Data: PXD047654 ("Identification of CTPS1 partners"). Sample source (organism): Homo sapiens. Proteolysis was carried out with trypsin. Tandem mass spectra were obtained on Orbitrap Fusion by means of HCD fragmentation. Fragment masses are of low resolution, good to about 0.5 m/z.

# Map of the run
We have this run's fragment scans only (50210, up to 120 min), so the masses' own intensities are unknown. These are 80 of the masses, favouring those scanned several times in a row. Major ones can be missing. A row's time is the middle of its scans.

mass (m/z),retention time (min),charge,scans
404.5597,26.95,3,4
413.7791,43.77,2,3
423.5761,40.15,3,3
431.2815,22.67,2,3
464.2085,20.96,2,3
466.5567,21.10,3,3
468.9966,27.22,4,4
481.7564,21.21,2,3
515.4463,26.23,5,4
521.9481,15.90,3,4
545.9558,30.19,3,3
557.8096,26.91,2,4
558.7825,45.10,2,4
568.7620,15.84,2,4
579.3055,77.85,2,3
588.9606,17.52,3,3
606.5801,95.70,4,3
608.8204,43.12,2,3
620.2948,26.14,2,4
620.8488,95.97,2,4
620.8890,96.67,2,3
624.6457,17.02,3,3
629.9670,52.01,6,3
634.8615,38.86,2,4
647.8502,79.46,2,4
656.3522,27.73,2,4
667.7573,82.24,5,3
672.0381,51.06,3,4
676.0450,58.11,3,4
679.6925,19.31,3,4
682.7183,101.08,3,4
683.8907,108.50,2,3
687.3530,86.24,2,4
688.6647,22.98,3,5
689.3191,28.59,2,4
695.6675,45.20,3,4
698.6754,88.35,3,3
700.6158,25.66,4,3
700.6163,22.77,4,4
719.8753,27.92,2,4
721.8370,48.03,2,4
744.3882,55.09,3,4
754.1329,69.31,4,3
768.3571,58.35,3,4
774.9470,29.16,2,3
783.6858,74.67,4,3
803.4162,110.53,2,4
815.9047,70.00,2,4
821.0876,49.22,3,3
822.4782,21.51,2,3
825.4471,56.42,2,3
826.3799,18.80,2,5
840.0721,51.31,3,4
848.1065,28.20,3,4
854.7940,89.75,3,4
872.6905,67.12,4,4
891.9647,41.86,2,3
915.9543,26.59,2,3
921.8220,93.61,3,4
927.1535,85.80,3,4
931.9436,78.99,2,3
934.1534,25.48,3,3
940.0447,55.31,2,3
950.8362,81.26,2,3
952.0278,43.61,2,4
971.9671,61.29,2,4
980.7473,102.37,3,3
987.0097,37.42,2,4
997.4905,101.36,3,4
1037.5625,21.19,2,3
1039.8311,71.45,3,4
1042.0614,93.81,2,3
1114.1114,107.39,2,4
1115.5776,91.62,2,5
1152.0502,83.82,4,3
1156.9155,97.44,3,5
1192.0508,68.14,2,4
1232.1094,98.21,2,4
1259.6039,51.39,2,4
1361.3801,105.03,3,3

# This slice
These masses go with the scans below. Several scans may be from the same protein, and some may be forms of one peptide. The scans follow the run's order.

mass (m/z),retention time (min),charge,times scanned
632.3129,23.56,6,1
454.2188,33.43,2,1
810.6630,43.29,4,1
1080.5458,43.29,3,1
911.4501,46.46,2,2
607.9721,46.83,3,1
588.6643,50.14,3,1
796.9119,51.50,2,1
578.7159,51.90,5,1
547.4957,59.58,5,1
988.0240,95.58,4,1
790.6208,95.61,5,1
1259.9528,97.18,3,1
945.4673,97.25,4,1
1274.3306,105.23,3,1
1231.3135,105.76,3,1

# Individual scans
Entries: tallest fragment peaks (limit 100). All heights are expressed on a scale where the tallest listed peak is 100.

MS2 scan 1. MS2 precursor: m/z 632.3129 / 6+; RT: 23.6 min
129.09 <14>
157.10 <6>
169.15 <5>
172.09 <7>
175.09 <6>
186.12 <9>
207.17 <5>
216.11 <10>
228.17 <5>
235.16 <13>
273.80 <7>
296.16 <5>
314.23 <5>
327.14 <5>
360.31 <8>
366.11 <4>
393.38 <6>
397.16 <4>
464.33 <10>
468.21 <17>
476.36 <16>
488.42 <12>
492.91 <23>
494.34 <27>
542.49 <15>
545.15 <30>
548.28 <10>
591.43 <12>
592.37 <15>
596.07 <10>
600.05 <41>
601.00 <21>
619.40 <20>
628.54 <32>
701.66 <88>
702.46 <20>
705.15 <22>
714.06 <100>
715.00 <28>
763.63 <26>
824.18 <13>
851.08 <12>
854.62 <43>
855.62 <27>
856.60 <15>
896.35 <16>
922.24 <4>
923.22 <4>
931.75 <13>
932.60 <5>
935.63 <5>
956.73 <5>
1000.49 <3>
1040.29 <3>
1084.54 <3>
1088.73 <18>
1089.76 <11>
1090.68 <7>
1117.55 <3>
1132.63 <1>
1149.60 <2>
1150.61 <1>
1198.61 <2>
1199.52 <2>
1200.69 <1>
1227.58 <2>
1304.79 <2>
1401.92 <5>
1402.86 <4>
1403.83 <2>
Candidates:
- NRGSGFGHNGVDGNGVGQSQAGSGSTPSEPHPVLEKLR via the M+2 peak - 0.90
What each peak is: y1+ (175.09), y7+ (854.62), y9+ (1088.73), y11+ (1304.79), y12+ (1401.92), y12++ (701.66), y15++ (824.18), y18++ (931.75), b6+ (619.40), b9++ (464.33), b10++ (492.91), b11++ (542.49), b12+ (1198.61), b13++ (628.54), b15++ (714.06), b16++ (763.63), y1-H2O+ (157.10), b4-H2O+ (397.16), y9++ or y4+ (545.15), b12++ or b19+++ (600.05), y17++ or y27-H2O+++ (896.35), y7+ iso1 (855.62), y9+ iso1 (1089.76), y12+ iso1 (1402.86)

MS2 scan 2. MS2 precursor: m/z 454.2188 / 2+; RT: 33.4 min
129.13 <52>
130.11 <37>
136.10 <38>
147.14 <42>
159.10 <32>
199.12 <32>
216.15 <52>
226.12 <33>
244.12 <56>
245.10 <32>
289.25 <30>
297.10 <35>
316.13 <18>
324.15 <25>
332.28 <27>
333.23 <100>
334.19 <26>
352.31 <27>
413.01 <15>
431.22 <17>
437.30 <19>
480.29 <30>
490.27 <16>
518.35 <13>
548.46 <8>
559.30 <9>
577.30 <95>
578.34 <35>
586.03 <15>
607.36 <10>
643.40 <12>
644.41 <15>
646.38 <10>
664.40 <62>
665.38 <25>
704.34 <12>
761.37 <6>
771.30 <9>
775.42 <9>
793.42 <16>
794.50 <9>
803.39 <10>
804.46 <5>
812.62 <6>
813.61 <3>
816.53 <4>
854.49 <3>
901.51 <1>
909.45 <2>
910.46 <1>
Candidates:
- NESPFWK - 0.99
What each peak is: y1+ (147.14), y2+ (333.23), y3+ (480.29), y4+ (577.30), y4++ (289.25), y5+ (664.40), y6+ (793.42), b2+ (244.12), b6+ (761.37), y1-H2O+ (129.13), y2-NH3+ (316.13), y4-H2O+ (559.30), y5-H2O+ (646.38), y6-H2O+ (775.42), b2-H2O+ (226.12), a2+ (216.15), imm. W (159.10), y4+ iso1 (578.34), y5+ iso1 (665.38), y6+ iso1 (794.50)

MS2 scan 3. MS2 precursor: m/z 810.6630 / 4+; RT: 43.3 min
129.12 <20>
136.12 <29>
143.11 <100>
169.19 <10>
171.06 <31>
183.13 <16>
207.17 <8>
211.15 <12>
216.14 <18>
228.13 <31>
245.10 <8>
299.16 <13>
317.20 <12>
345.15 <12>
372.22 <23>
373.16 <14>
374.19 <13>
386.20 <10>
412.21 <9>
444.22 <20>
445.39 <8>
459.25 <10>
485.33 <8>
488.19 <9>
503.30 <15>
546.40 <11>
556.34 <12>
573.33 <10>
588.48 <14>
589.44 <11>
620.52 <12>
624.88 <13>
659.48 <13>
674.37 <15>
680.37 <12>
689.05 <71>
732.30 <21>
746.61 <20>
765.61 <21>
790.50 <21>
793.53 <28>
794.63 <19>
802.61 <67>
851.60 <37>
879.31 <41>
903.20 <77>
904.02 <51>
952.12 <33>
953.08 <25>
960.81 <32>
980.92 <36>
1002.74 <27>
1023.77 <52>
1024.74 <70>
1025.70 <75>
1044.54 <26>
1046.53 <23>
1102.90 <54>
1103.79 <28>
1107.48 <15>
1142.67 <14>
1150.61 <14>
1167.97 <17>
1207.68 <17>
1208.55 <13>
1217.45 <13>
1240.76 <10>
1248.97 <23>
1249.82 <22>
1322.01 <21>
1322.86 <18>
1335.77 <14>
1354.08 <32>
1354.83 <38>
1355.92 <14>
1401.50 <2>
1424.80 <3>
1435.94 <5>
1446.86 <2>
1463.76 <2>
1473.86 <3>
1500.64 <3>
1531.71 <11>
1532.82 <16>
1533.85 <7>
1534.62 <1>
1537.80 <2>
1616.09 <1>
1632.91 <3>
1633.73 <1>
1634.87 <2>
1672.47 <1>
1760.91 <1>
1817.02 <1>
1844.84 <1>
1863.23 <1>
Candidates:
- AVGASFPLYEPAKM[+15.9949]KTPVQYSQQQNSPQK via the M+1 peak - 0.95
What each peak is: y3+ (372.22), y4+ (459.25), y5+ (573.33), y9+ (1044.54), y10+ (1207.68), y11+ (1335.77), y13+ (1531.71), y14+ (1632.91), y15+ (1760.91), y19++ (1102.90), y21++ (1248.97), y23++ (1354.08), y24+++ (952.12), y25+++ (980.92), y27+++ (1023.77), b2+ (171.06), b3+ (228.13), b4+ (299.16), b5+ (386.20), b17++ (903.20), y1-H2O+ (129.12), y5-NH3+ (556.34), b27-H2O++ (1473.86), b28-H2O++ (1537.80), a2+ (143.11), imm. Y (136.12), y10+ iso1 (1208.55), y14+ iso1 (1633.73)

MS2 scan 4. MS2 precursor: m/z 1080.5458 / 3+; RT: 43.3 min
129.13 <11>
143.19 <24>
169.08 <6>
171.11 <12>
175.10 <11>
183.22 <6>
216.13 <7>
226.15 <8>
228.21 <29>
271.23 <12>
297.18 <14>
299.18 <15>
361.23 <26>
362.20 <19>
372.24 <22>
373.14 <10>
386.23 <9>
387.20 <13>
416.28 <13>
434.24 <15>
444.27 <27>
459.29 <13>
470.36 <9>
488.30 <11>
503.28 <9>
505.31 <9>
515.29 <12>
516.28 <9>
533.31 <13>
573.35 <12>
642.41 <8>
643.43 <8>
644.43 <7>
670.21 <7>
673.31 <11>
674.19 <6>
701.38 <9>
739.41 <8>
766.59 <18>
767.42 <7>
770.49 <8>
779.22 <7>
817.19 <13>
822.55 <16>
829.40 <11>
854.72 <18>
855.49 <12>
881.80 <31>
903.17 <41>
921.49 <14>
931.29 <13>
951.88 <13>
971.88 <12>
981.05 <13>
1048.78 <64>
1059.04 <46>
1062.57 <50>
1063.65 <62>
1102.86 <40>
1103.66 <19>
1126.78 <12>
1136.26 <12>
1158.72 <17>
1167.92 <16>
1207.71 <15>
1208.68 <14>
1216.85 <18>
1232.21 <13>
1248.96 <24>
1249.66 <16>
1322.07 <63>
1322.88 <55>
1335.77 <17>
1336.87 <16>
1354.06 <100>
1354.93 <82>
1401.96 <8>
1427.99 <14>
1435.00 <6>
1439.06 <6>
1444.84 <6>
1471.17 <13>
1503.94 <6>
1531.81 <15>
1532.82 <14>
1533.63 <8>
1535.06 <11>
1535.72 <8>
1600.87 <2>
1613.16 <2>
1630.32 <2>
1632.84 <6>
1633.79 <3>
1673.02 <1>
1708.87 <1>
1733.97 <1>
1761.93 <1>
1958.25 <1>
Candidates:
- AVGASFPLYEPAKM[+15.9949]KTPVQYSQQQNSPQK via the M+1 peak - 0.70
- AVGASFPLYEPAKM[+15.9949]KTPVQ[+0.9840]YSQQQNSPQK - 0.15
- AVGASFPLYEPAKM[+15.9949]KTPVQYSQ[+0.9840]QQNSPQK - 0.15
Deamidation and a 13C precursor both add about 1 Da.
What each peak is under the best match: y3+ (372.24), y4+ (459.29), y5+ (573.35), y6+ (701.38), y7+ (829.40), y10+ (1207.71), y11+ (1335.77), y13+ (1531.81), y13++ (766.59), y14+ (1632.84), y14++ (817.19), y19++ (1102.86), y21++ (1248.96), y23++ (1354.06), y25++ (1471.17), y25+++ (981.05), y27++ (1535.06), b2+ (171.11), b3+ (228.21), b4+ (299.18), b5+ (386.23), b6+ (533.31), b16++ (854.72), y1-H2O+ (129.13), b6-H2O+ (515.29), a2+ (143.19), a4+ (271.23), a6+ (505.31), b17++ or y23+++ (903.17), y10+ iso1 (1208.68), y11+ iso1 (1336.87), y13+ iso1 (1532.82), y14+ iso1 (1633.79)

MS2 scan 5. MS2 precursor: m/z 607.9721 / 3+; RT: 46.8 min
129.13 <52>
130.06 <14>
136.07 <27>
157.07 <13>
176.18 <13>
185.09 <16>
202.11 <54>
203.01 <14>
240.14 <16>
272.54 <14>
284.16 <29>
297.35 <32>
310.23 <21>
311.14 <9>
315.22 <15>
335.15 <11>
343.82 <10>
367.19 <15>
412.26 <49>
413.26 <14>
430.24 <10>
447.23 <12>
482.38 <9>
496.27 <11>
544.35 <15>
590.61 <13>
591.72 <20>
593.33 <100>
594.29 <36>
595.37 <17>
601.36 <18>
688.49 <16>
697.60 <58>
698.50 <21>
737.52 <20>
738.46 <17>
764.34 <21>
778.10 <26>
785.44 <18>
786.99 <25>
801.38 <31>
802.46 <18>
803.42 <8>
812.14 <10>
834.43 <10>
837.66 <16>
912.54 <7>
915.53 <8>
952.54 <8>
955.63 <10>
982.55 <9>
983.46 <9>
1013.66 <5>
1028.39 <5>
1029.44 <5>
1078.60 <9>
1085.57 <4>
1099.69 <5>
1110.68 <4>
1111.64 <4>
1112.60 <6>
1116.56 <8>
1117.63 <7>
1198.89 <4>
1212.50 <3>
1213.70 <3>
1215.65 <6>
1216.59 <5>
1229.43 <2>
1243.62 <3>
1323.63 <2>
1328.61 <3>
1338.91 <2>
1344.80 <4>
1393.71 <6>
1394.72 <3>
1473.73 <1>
Candidates:
- SNLNPDAKEFIPGEKY - 0.99
What each peak is: y2+ (310.23), y4+ (496.27), y5+ (593.33), y5++ (297.35), y8+ (982.55), y9+ (1110.68), y10++ (591.72), y12+ (1393.71), y12++ (697.60), b2+ (202.11), b3+ (315.22), b10+ (1116.56), b11+ (1229.43), b2-NH3+ (185.09), b15-H2O++ (812.14), y6-H2O+ or y12-H2O++ (688.49), imm. Y (136.07), y5+ iso1 (594.29), y12+ iso1 (1394.72)

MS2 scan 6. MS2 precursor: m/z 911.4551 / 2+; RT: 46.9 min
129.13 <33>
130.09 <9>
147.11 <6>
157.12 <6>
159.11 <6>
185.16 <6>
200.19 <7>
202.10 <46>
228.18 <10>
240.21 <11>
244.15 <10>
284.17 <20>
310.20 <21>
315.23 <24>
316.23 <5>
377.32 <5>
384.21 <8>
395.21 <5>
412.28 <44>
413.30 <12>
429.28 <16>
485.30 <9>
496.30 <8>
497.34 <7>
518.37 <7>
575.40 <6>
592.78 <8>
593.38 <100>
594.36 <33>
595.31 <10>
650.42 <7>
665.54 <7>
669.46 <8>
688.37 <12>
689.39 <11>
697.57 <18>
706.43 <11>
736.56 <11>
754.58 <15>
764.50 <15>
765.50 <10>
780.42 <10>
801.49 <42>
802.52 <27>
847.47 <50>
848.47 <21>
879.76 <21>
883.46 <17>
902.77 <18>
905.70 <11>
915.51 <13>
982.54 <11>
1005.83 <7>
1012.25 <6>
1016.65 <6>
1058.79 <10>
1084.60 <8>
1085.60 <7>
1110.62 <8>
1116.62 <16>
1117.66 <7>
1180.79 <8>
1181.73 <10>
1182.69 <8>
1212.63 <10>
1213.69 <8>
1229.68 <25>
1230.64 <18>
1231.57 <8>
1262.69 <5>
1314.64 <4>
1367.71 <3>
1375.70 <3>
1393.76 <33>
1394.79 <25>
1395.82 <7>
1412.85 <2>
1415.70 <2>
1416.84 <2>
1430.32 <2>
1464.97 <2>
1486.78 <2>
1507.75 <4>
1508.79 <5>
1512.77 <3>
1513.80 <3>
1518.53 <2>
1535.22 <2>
Same neutral mass as scan 5, in a different charge state and at about the same time. Recurring here: scan 5's b11+, y2+, y4+, y5+, y8+, y9+, y12+ and y12++.
Candidates:
- SNLNPDAKEFIPGEKY - 0.99
What each peak is: y2+ (310.20), y4+ (496.30), y5+ (593.38), y6+ (706.43), y8+ (982.54), y9+ (1110.62), y10+ (1181.73), y12+ (1393.76), y12++ (697.57), y13+ (1507.75), y13++ (754.58), b2+ (202.10), b3+ (315.23), b4+ (429.28), b9++ (485.30), b10+ (1116.62), b11+ (1229.68), b14+ (1512.77), y5-H2O+ (575.40), y12-H2O+ (1375.70), b2-NH3+ (185.16), b4-NH3+ (412.28), b11-NH3+ (1212.63), y6-H2O+ or y12-H2O++ (688.37), precursor-H2O++ (902.77), b4-NH3+ iso1 (413.30), y5+ iso1 (594.36), b10+ iso1 (1117.66), y10+ iso1 (1182.69), b11-NH3+ iso1 (1213.69), b11+ iso1 (1230.64), y12+ iso1 (1394.79), b14+ iso1 (1513.80)

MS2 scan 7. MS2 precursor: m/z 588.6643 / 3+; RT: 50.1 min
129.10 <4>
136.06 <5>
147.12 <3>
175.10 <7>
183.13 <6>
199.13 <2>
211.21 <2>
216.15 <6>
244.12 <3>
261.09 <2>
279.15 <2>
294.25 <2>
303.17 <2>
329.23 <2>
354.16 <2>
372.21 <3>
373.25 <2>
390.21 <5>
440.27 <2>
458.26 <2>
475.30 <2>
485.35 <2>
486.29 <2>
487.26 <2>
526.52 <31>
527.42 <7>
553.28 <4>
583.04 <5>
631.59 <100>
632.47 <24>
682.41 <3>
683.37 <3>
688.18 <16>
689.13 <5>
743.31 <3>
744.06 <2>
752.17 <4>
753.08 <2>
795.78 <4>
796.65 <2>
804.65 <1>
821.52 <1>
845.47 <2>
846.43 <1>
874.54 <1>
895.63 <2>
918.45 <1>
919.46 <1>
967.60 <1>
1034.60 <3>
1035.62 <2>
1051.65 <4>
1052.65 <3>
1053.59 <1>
Candidates:
- SSSQLPIPSAIPRPASR - 0.99
What each peak is: y6+ (683.37), y10+ (1051.65), y10++ (526.52), y12++ (631.59), y13++ (688.18), b4+ (390.21), y10-NH3+ (1034.60), b4-H2O+ (372.21), a2+ (147.12), a5+ (475.30), y10-NH3+ iso1 (1035.62), y10+ iso1 (1052.65)

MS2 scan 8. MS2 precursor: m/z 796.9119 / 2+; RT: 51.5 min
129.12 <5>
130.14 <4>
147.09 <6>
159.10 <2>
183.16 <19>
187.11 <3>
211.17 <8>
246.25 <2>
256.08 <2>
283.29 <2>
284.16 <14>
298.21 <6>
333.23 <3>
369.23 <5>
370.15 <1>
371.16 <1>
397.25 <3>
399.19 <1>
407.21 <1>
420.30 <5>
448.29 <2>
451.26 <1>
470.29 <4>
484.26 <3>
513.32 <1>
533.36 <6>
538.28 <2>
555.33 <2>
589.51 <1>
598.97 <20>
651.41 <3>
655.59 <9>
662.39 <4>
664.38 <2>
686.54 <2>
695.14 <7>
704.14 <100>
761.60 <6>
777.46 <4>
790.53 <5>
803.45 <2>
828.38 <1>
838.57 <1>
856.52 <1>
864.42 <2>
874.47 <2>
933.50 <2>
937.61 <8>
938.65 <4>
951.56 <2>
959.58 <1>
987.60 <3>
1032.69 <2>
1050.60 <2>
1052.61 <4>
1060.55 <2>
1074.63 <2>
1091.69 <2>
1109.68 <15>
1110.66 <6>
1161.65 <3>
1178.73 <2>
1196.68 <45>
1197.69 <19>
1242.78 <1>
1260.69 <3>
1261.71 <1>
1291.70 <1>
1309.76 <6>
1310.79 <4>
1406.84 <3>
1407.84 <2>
Candidates:
- ADPISGDFKEISSVK - 0.99
What each peak is: y1+ (147.09), y2+ (246.25), y3+ (333.23), y4+ (420.30), y5+ (533.36), y6+ (662.39), y7+ (790.53), y8+ (937.61), y9+ (1052.61), y10+ (1109.68), y11+ (1196.68), y11++ (598.97), y12+ (1309.76), y12++ (655.59), y13+ (1406.84), y13++ (704.14), y14++ (761.60), b2+ (187.11), b3+ (284.16), b4+ (397.25), b5+ (484.26), b8+ (803.45), b10+ (1060.55), b12+ (1260.69), y1-H2O+ (129.12), y11-H2O+ (1178.73), y12-H2O+ (1291.70), a2+ (159.10), a3+ (256.08), a4+ (369.23), y8+ iso1 (938.65), y10+ iso1 (1110.66), y11+ iso1 (1197.69), b12+ iso1 (1261.71), y12+ iso1 (1310.79), y13+ iso1 (1407.84)

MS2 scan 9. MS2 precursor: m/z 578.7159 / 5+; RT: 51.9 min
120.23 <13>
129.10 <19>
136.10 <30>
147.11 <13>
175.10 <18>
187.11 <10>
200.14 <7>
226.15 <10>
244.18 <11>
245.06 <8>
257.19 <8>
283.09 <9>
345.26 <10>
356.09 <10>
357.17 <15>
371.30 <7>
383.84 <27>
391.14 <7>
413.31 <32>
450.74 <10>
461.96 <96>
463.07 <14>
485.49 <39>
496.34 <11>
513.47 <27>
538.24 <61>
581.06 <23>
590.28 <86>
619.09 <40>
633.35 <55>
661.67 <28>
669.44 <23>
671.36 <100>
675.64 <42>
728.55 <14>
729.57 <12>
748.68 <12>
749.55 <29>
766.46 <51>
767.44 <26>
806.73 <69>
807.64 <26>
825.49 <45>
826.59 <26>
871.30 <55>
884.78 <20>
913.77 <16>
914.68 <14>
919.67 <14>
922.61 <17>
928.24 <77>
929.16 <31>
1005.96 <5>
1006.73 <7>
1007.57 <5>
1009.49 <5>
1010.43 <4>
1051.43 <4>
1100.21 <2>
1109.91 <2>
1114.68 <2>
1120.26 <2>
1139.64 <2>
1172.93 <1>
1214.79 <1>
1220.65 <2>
Candidates:
- RVSFGGHLRPELFDENLPPNTPLKR - 0.99
What each peak is: y1+ (175.10), y4+ (513.47), y4++ (257.19), y6+ (728.55), y7+ (825.49), y7++ (413.31), y8+ (922.61), y8++ (461.96), b7++ (371.30), b12++ (675.64), b12+++ (450.74), b14++ (806.73), b14+++ (538.24), b15++ (871.30), b15+++ (581.06), b16++ (928.24), y4-NH3+ (496.34), y17-H2O++ (1009.49), b11++ or b16+++ (619.09), imm. F (120.23), y7+ iso1 (826.59)

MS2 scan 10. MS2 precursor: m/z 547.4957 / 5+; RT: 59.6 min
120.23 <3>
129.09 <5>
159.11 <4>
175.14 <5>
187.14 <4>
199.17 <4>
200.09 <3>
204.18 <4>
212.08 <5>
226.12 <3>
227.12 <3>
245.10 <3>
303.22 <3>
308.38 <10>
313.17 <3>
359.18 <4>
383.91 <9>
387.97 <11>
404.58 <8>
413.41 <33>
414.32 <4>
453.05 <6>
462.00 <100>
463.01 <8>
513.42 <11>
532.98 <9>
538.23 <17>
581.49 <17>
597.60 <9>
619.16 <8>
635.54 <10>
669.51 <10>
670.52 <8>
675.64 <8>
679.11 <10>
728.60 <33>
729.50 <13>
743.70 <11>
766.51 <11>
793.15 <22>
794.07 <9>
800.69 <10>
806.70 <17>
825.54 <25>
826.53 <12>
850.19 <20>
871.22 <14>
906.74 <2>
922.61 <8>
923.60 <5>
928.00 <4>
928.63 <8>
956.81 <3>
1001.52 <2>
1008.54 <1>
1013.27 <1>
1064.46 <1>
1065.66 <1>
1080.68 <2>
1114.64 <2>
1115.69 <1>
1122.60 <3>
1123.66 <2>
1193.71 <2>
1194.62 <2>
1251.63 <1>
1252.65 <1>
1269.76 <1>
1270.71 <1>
Relative to scan 9, this peptide measures about 156.10 Da lighter. Recurring here: that scan's y1+, y4+, y7+, y7++, y8+ and y8++. Shifted by that mass, divided by the ion's charge: scan 9's b12++ to 597.60 (b11++ here), b15++ to 793.15 (b14++ here).
Candidates:
- VSFGGHLRPELFDENLPPNTPLKR - 0.99
What each peak is: y1+ (175.14), y2+ (303.22), y4+ (513.42), y7+ (825.54), y7++ (413.41), y8+ (922.61), y8++ (462.00), b2+ (187.14), b10+ (1080.68), b11+ (1193.71), b11++ (597.60), b14++ (793.15), b16++ (906.74), b18+++ (669.51), a2+ (159.11), y6+ or b13++ (728.60), b15++ or y22+++ (850.19), imm. F (120.23), y7+ iso1 (826.53), b11+ iso1 (1194.62)

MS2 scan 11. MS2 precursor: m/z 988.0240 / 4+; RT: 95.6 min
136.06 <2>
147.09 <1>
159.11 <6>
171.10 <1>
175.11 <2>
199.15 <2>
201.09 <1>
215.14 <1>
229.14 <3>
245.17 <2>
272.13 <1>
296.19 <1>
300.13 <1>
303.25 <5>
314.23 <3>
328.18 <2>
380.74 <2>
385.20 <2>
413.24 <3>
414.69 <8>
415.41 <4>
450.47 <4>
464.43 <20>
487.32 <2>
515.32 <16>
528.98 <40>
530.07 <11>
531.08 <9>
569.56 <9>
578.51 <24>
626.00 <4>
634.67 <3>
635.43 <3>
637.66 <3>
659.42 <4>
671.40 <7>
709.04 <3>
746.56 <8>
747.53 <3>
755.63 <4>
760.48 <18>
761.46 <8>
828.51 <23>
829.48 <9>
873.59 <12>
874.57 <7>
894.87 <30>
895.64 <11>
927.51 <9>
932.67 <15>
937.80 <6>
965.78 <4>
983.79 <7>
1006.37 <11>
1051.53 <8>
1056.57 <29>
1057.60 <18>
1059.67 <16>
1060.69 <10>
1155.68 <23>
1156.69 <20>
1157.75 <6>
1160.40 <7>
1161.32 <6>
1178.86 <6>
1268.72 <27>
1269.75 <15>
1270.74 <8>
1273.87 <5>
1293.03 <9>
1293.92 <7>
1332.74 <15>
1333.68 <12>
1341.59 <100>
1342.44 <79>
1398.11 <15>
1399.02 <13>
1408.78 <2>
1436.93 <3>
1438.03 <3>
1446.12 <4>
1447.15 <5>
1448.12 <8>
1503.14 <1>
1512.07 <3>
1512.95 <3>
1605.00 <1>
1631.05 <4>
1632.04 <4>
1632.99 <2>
Candidates:
- TRGSIPTDVEVLPTETEIHNEPFLTLWLTQVERK - 0.99
What each peak is: y2+ (303.25), y5+ (659.42), y6+ (760.48), y6++ (380.74), y7+ (873.59), y8+ (1059.67), y10+ (1273.87), y10++ (637.66), y13+ (1631.05), y15++ (937.80), y16++ (1006.37), y21++ (1293.03), y22++ (1341.59), y22+++ (894.87), y23++ (1398.11), y25++ (1512.07), b5+ (515.32), b8+ (828.51), b8++ (414.69), b9+ (927.51), b9++ (464.43), b10+ (1056.57), b10++ (528.98), b11+ (1155.68), b11++ (578.51), b12+ (1268.72), b21++ (1160.40), b26-H2O++ (1436.93), a5+ (487.32), imm. W (159.11), y6+ iso1 (761.46), b8+ iso1 (829.48), y7+ iso1 (874.57), b10+ iso1 (1057.60), y8+ iso1 (1060.69), b11+ iso1 (1156.69), b12+ iso1 (1269.75), y13+ iso1 (1632.04)

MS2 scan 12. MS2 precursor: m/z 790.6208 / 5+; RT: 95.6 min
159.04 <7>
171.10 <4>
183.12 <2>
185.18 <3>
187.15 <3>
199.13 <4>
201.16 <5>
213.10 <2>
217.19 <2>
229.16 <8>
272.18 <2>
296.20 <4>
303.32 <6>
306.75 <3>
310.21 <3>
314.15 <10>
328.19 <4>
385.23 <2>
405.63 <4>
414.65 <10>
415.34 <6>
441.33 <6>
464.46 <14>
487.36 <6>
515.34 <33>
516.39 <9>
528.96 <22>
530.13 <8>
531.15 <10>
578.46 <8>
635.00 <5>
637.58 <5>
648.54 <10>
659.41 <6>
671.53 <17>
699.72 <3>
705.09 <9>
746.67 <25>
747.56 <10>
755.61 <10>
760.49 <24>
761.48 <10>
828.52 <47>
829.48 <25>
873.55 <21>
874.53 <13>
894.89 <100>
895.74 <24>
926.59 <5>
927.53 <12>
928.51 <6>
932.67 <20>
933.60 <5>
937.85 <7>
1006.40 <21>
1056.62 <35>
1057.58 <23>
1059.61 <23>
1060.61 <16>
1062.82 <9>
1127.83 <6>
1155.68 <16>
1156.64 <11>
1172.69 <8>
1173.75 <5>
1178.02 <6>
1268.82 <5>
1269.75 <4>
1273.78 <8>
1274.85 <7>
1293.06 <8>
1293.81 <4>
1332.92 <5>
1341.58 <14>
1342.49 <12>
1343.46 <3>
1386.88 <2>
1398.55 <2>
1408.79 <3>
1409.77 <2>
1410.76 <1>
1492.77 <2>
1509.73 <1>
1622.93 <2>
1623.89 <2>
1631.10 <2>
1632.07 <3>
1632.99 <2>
Same neutral mass as scan 11, in a different charge state and at about the same time. Recurring here: scan 11's y7+, y8+, y10+, y10++, y13+, y16++, y22++ and y22+++.
Candidates:
- TRGSIPTDVEVLPTETEIHNEPFLTLWLTQVERK - 0.99
What each peak is: y2+ (303.32), y5+ (659.41), y6+ (760.49), y7+ (873.55), y8+ (1059.61), y9+ (1172.69), y10+ (1273.78), y10++ (637.58), y11+ (1386.88), y13+ (1631.10), y16++ (1006.40), y17++ (1062.82), y22++ (1341.58), y22+++ (894.89), b5+ (515.34), b6++ (306.75), b8++ (414.65), b9+ (927.53), b9++ (464.46), b10+ (1056.62), b10++ (528.96), b11+ (1155.68), b11++ (578.46), b12+ (1268.82), b12++ (635.00), b4-NH3+ (385.23), a5+ (487.36), b8+ or y20+++ (828.52), imm. W (159.04), b5+ iso1 (516.39), y6+ iso1 (761.48), y7+ iso1 (874.53), b9+ iso1 (928.51), b10+ iso1 (1057.58), y8+ iso1 (1060.61), b11+ iso1 (1156.64), y9+ iso1 (1173.75), b12+ iso1 (1269.75), y10+ iso1 (1274.85), y13+ iso1 (1632.07)

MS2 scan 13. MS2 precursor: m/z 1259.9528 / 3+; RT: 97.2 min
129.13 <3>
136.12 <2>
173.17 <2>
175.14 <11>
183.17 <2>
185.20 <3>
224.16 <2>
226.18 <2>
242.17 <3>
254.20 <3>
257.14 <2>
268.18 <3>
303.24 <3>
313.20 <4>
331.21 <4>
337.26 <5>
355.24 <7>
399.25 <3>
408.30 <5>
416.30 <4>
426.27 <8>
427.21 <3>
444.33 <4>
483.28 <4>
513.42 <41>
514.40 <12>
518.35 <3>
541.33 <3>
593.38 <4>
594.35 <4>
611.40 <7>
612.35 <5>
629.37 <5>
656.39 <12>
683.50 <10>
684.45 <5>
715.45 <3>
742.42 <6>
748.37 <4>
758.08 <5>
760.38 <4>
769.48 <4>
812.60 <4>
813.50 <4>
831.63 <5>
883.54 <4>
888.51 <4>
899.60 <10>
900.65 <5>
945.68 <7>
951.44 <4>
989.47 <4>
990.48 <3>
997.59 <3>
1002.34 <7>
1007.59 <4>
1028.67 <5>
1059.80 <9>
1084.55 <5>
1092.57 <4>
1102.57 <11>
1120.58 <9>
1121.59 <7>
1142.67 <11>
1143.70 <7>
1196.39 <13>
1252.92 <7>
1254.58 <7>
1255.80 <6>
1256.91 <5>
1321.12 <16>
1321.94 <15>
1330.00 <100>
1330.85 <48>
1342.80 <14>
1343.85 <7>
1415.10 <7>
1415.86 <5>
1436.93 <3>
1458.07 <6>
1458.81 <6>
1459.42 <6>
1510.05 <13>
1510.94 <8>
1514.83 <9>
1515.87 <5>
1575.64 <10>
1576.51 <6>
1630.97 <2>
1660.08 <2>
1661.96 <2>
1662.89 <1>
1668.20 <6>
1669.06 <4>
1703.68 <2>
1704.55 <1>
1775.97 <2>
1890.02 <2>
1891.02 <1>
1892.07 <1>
Candidates:
- LGTTAGQMCSGLPGLSSVDINNFGDSINESEGIPLKR - 0.99
What each peak is: y1+ (175.14), y2+ (303.24), y3+ (416.30), y4+ (513.42), y6+ (683.50), y7+ (812.60), y8+ (899.60), y9+ (1028.67), y10+ (1142.67), y12+ (1342.80), y14+ (1514.83), y14++ (758.08), y15+ (1661.96), y17+ (1890.02), y19++ (1059.80), y22++ (1196.39), y25++ (1330.00), y29++ (1510.05), y30++ (1575.64), b5+ (444.33), b7+ (629.37), b8+ (760.38), b11+ (1007.59), b12+ (1120.58), b3-H2O+ (254.20), b4-H2O+ (355.24), b5-H2O+ (426.27), b6-H2O+ (483.28), b7-H2O+ (611.40), b8-H2O+ (742.42), b11-H2O+ (989.47), b12-H2O+ (1102.57), y25-NH3++ or y25-H2O++ (1321.12), b5-H2O+ iso1 (427.21), y4+ iso1 (514.40), y6+ iso1 (684.45), y8+ iso1 (900.65), b12+ iso1 (1121.59), y12+ iso1 (1343.85), y14+ iso1 (1515.87), y15+ iso1 (1662.89), y17+ iso1 (1891.02)

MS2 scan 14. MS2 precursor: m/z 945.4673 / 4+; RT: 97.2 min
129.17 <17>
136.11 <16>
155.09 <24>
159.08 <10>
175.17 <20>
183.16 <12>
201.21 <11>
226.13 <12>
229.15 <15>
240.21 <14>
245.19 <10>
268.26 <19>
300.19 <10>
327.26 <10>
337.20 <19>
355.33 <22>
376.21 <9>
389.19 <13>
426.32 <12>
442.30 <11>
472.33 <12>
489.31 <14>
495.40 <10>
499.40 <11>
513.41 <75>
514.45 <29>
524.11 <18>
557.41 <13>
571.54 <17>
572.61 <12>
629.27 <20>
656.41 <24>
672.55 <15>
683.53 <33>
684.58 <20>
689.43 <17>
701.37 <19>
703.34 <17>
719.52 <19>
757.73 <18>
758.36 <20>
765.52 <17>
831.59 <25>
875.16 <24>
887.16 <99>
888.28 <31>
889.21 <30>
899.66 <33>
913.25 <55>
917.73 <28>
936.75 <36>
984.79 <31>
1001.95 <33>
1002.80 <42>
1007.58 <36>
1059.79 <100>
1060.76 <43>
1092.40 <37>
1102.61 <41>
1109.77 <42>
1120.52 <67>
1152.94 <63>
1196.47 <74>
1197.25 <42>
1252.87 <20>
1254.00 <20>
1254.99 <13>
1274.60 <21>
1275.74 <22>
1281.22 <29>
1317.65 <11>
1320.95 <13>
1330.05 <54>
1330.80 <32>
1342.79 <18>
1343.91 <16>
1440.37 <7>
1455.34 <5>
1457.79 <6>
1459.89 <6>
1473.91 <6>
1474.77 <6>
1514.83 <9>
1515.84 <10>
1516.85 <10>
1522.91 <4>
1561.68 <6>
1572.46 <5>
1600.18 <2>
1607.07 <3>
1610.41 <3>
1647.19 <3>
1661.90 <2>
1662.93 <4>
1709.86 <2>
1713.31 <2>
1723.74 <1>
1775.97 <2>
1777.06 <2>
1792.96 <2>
Candidates:
- LGTTAGQMCSGLPGLSSVDINNFGDSINESEGIPLKR via the M+1 peak - 0.85
- LGTTAGQMCSGLPGLSSVDINN[+0.9840]FGDSINESEGIPLKR - 0.05
Deamidation and a 13C precursor both add about 1 Da.
What each peak is under the best match: y1+ (175.17), y4+ (513.41), y6+ (683.53), y8+ (899.66), y12+ (1342.79), y13+ (1457.79), y14+ (1514.83), y15+ (1661.90), y19++ (1059.79), y21++ (1152.94), y22++ (1196.47), y23++ (1252.87), y24++ (1281.22), y25++ (1330.05), y25+++ (887.16), b7+ (629.27), b11+ (1007.58), b12+ (1120.52), b14+ (1274.60), b16+ (1474.77), b17+ (1561.68), b29++ (1440.37), y4-H2O+ (495.40), y25-H2O++ (1320.95), b4-H2O+ (355.33), b5-H2O+ (426.32), b12-H2O+ (1102.61), b21++ or y18++ (1001.95), y4+ iso1 (514.45), y12+ iso1 (1343.91), y14+ iso1 (1515.84)

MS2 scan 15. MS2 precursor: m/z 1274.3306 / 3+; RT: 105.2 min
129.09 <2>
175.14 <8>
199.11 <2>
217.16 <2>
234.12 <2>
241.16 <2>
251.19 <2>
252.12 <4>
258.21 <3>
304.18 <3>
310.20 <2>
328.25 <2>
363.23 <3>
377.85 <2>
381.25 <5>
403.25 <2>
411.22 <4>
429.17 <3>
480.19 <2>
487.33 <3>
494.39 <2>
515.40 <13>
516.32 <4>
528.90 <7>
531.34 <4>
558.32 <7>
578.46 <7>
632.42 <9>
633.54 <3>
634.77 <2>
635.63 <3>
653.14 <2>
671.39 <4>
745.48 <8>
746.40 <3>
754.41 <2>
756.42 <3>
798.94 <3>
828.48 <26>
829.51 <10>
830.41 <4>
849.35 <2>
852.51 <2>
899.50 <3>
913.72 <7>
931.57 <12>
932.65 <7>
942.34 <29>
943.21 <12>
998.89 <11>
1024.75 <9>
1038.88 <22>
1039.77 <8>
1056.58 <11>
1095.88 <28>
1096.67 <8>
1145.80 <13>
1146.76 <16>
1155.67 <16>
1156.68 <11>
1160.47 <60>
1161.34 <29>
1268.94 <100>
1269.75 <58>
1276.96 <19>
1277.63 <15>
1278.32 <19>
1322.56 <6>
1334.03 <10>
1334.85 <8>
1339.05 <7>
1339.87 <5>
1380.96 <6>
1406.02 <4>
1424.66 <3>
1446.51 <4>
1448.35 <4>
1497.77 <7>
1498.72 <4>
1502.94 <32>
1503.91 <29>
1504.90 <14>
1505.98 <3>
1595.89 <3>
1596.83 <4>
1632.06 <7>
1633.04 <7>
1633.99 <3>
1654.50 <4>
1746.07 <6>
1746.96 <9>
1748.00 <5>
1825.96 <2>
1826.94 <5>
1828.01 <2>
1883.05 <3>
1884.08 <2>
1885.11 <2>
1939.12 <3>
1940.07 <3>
Against scan 11, the neutral mass is about 128.10 Da lighter. Shared peaks include that scan's b5+, b8+, b10+, b10++, b11+, b11++ and b21++. Moved by the same mass: that scan's y2+ to 175.14 (y1+ here), y5+ to 531.34 (y4+ here), y6+ to 632.42 (y5+ here), y7+ to 745.48 (y6+ here), y8+ to 931.57 (y7+ here).
Candidates:
- TRGSIPTDVEVLPTETEIHNEPFLTLWLTQVER - 0.99
What each peak is: y1+ (175.14), y2+ (304.18), y3+ (403.25), y4+ (531.34), y5+ (632.42), y6+ (745.48), y7+ (931.57), y9+ (1145.80), y12+ (1502.94), y13+ (1632.06), y14+ (1746.07), y15+ (1883.05), y15++ (942.34), y21++ (1276.96), y22++ (1334.03), b2+ (258.21), b5+ (515.40), b8+ (828.48), b10+ (1056.58), b10++ (528.90), b11+ (1155.67), b11++ (578.46), b15+ (1595.89), b17+ (1825.96), b18+ (1939.12), b19++ (1038.88), b20++ (1095.88), b21++ (1160.47), a5+ (487.33), y16++ or y25+++ (998.89), b5+ iso1 (516.32), y5+ iso1 (633.54), y6+ iso1 (746.40), b8+ iso1 (829.51), y7+ iso1 (932.65), b11+ iso1 (1156.68), y12+ iso1 (1503.91), y13+ iso1 (1633.04), y15+ iso1 (1884.08), b18+ iso1 (1940.07)

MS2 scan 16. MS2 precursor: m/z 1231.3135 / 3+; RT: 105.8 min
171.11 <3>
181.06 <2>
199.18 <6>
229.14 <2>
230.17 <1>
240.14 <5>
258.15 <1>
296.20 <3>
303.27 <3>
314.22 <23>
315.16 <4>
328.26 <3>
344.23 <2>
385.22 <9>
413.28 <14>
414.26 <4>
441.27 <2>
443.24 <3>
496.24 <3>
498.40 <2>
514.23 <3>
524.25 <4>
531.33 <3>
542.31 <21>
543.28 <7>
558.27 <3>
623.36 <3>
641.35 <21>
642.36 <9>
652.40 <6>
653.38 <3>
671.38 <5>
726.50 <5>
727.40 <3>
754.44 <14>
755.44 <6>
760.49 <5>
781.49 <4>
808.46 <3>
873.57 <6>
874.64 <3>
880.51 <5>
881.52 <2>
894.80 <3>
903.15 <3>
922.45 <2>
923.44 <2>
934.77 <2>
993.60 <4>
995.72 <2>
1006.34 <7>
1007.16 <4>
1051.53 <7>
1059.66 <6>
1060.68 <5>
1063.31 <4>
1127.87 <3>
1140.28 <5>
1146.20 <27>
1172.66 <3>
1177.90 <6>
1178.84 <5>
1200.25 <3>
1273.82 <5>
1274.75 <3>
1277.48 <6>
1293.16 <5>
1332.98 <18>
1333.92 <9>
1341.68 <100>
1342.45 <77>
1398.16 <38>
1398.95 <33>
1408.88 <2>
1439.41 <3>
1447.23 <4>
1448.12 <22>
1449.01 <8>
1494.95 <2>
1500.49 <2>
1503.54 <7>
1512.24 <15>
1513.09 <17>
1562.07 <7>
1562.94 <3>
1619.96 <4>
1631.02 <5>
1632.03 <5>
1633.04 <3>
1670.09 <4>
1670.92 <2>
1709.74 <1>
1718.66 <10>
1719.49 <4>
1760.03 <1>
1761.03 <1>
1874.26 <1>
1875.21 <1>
Relative to scan 11, this peptide measures about 257.15 Da lighter. The peaks in common include that scan's y6+, y7+, y8+, y10+, y16++, y22++, y23++ and y25++. Shifted by that mass: that scan's b5+ to 258.15 (b3+ here).
Candidates:
- GSIPTDVEVLPTETEIHNEPFLTLWLTQVERK - 0.99
What each peak is: y2+ (303.27), y4+ (531.33), y6+ (760.49), y7+ (873.57), y8+ (1059.66), y9+ (1172.66), y10+ (1273.82), y14+ (1760.03), y16++ (1006.34), y22++ (1341.68), y23++ (1398.16), y24++ (1447.23), y25++ (1512.24), b3+ (258.15), y5-H2O+ (641.35), b3-H2O+ (240.14), b7-H2O+ (652.40), b10-H2O+ (993.60), y5-H2O+ iso1 (642.36), b7-H2O+ iso1 (653.38), y7+ iso1 (874.64), y8+ iso1 (1060.68), y10+ iso1 (1274.75), y14+ iso1 (1761.03)

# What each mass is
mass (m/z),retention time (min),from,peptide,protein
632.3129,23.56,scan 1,NRGSGFGHNGVDGNGVGQSQAGSGSTPSEPHPVLEKLR via the M+2 peak,YTHDF2
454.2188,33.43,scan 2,NESPFWK,MKI67
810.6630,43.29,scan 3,AVGASFPLYEPAKM[+15.9949]KTPVQYSQQQNSPQK via the M+1 peak,MKI67
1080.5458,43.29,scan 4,AVGASFPLYEPAKM[+15.9949]KTPVQYSQQQNSPQK via the M+1 peak (uncertain),MKI67
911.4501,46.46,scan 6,SNLNPDAKEFIPGEKY,PAIP2B
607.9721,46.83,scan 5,SNLNPDAKEFIPGEKY,PAIP2B
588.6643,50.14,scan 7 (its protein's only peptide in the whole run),SSSQLPIPSAIPRPASR,PSRC1 (rests on one peptide)
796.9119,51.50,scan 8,ADPISGDFKEISSVK,MKI67
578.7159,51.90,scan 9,RVSFGGHLRPELFDENLPPNTPLKR,MKI67
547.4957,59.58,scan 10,VSFGGHLRPELFDENLPPNTPLKR,MKI67
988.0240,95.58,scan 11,TRGSIPTDVEVLPTETEIHNEPFLTLWLTQVERK,MKI67
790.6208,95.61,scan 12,TRGSIPTDVEVLPTETEIHNEPFLTLWLTQVERK,MKI67
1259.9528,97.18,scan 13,LGTTAGQMCSGLPGLSSVDINNFGDSINESEGIPLKR,MKI67
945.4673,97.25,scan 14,LGTTAGQMCSGLPGLSSVDINNFGDSINESEGIPLKR via the M+1 peak,MKI67
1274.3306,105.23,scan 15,TRGSIPTDVEVLPTETEIHNEPFLTLWLTQVER,MKI67
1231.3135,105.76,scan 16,GSIPTDVEVLPTETEIHNEPFLTLWLTQVERK,MKI67

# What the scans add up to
- Scans 2, 3, 4, 8, 9, 10, 11, 12, 13, 14, 15 and 16: 9 peptides of Proliferation marker protein Ki-67 (MKI67, P46013). These scans cover residues 196-210, 233-239, 332-360, 422-455, 467-503 and 505-529 of its 3256 residues.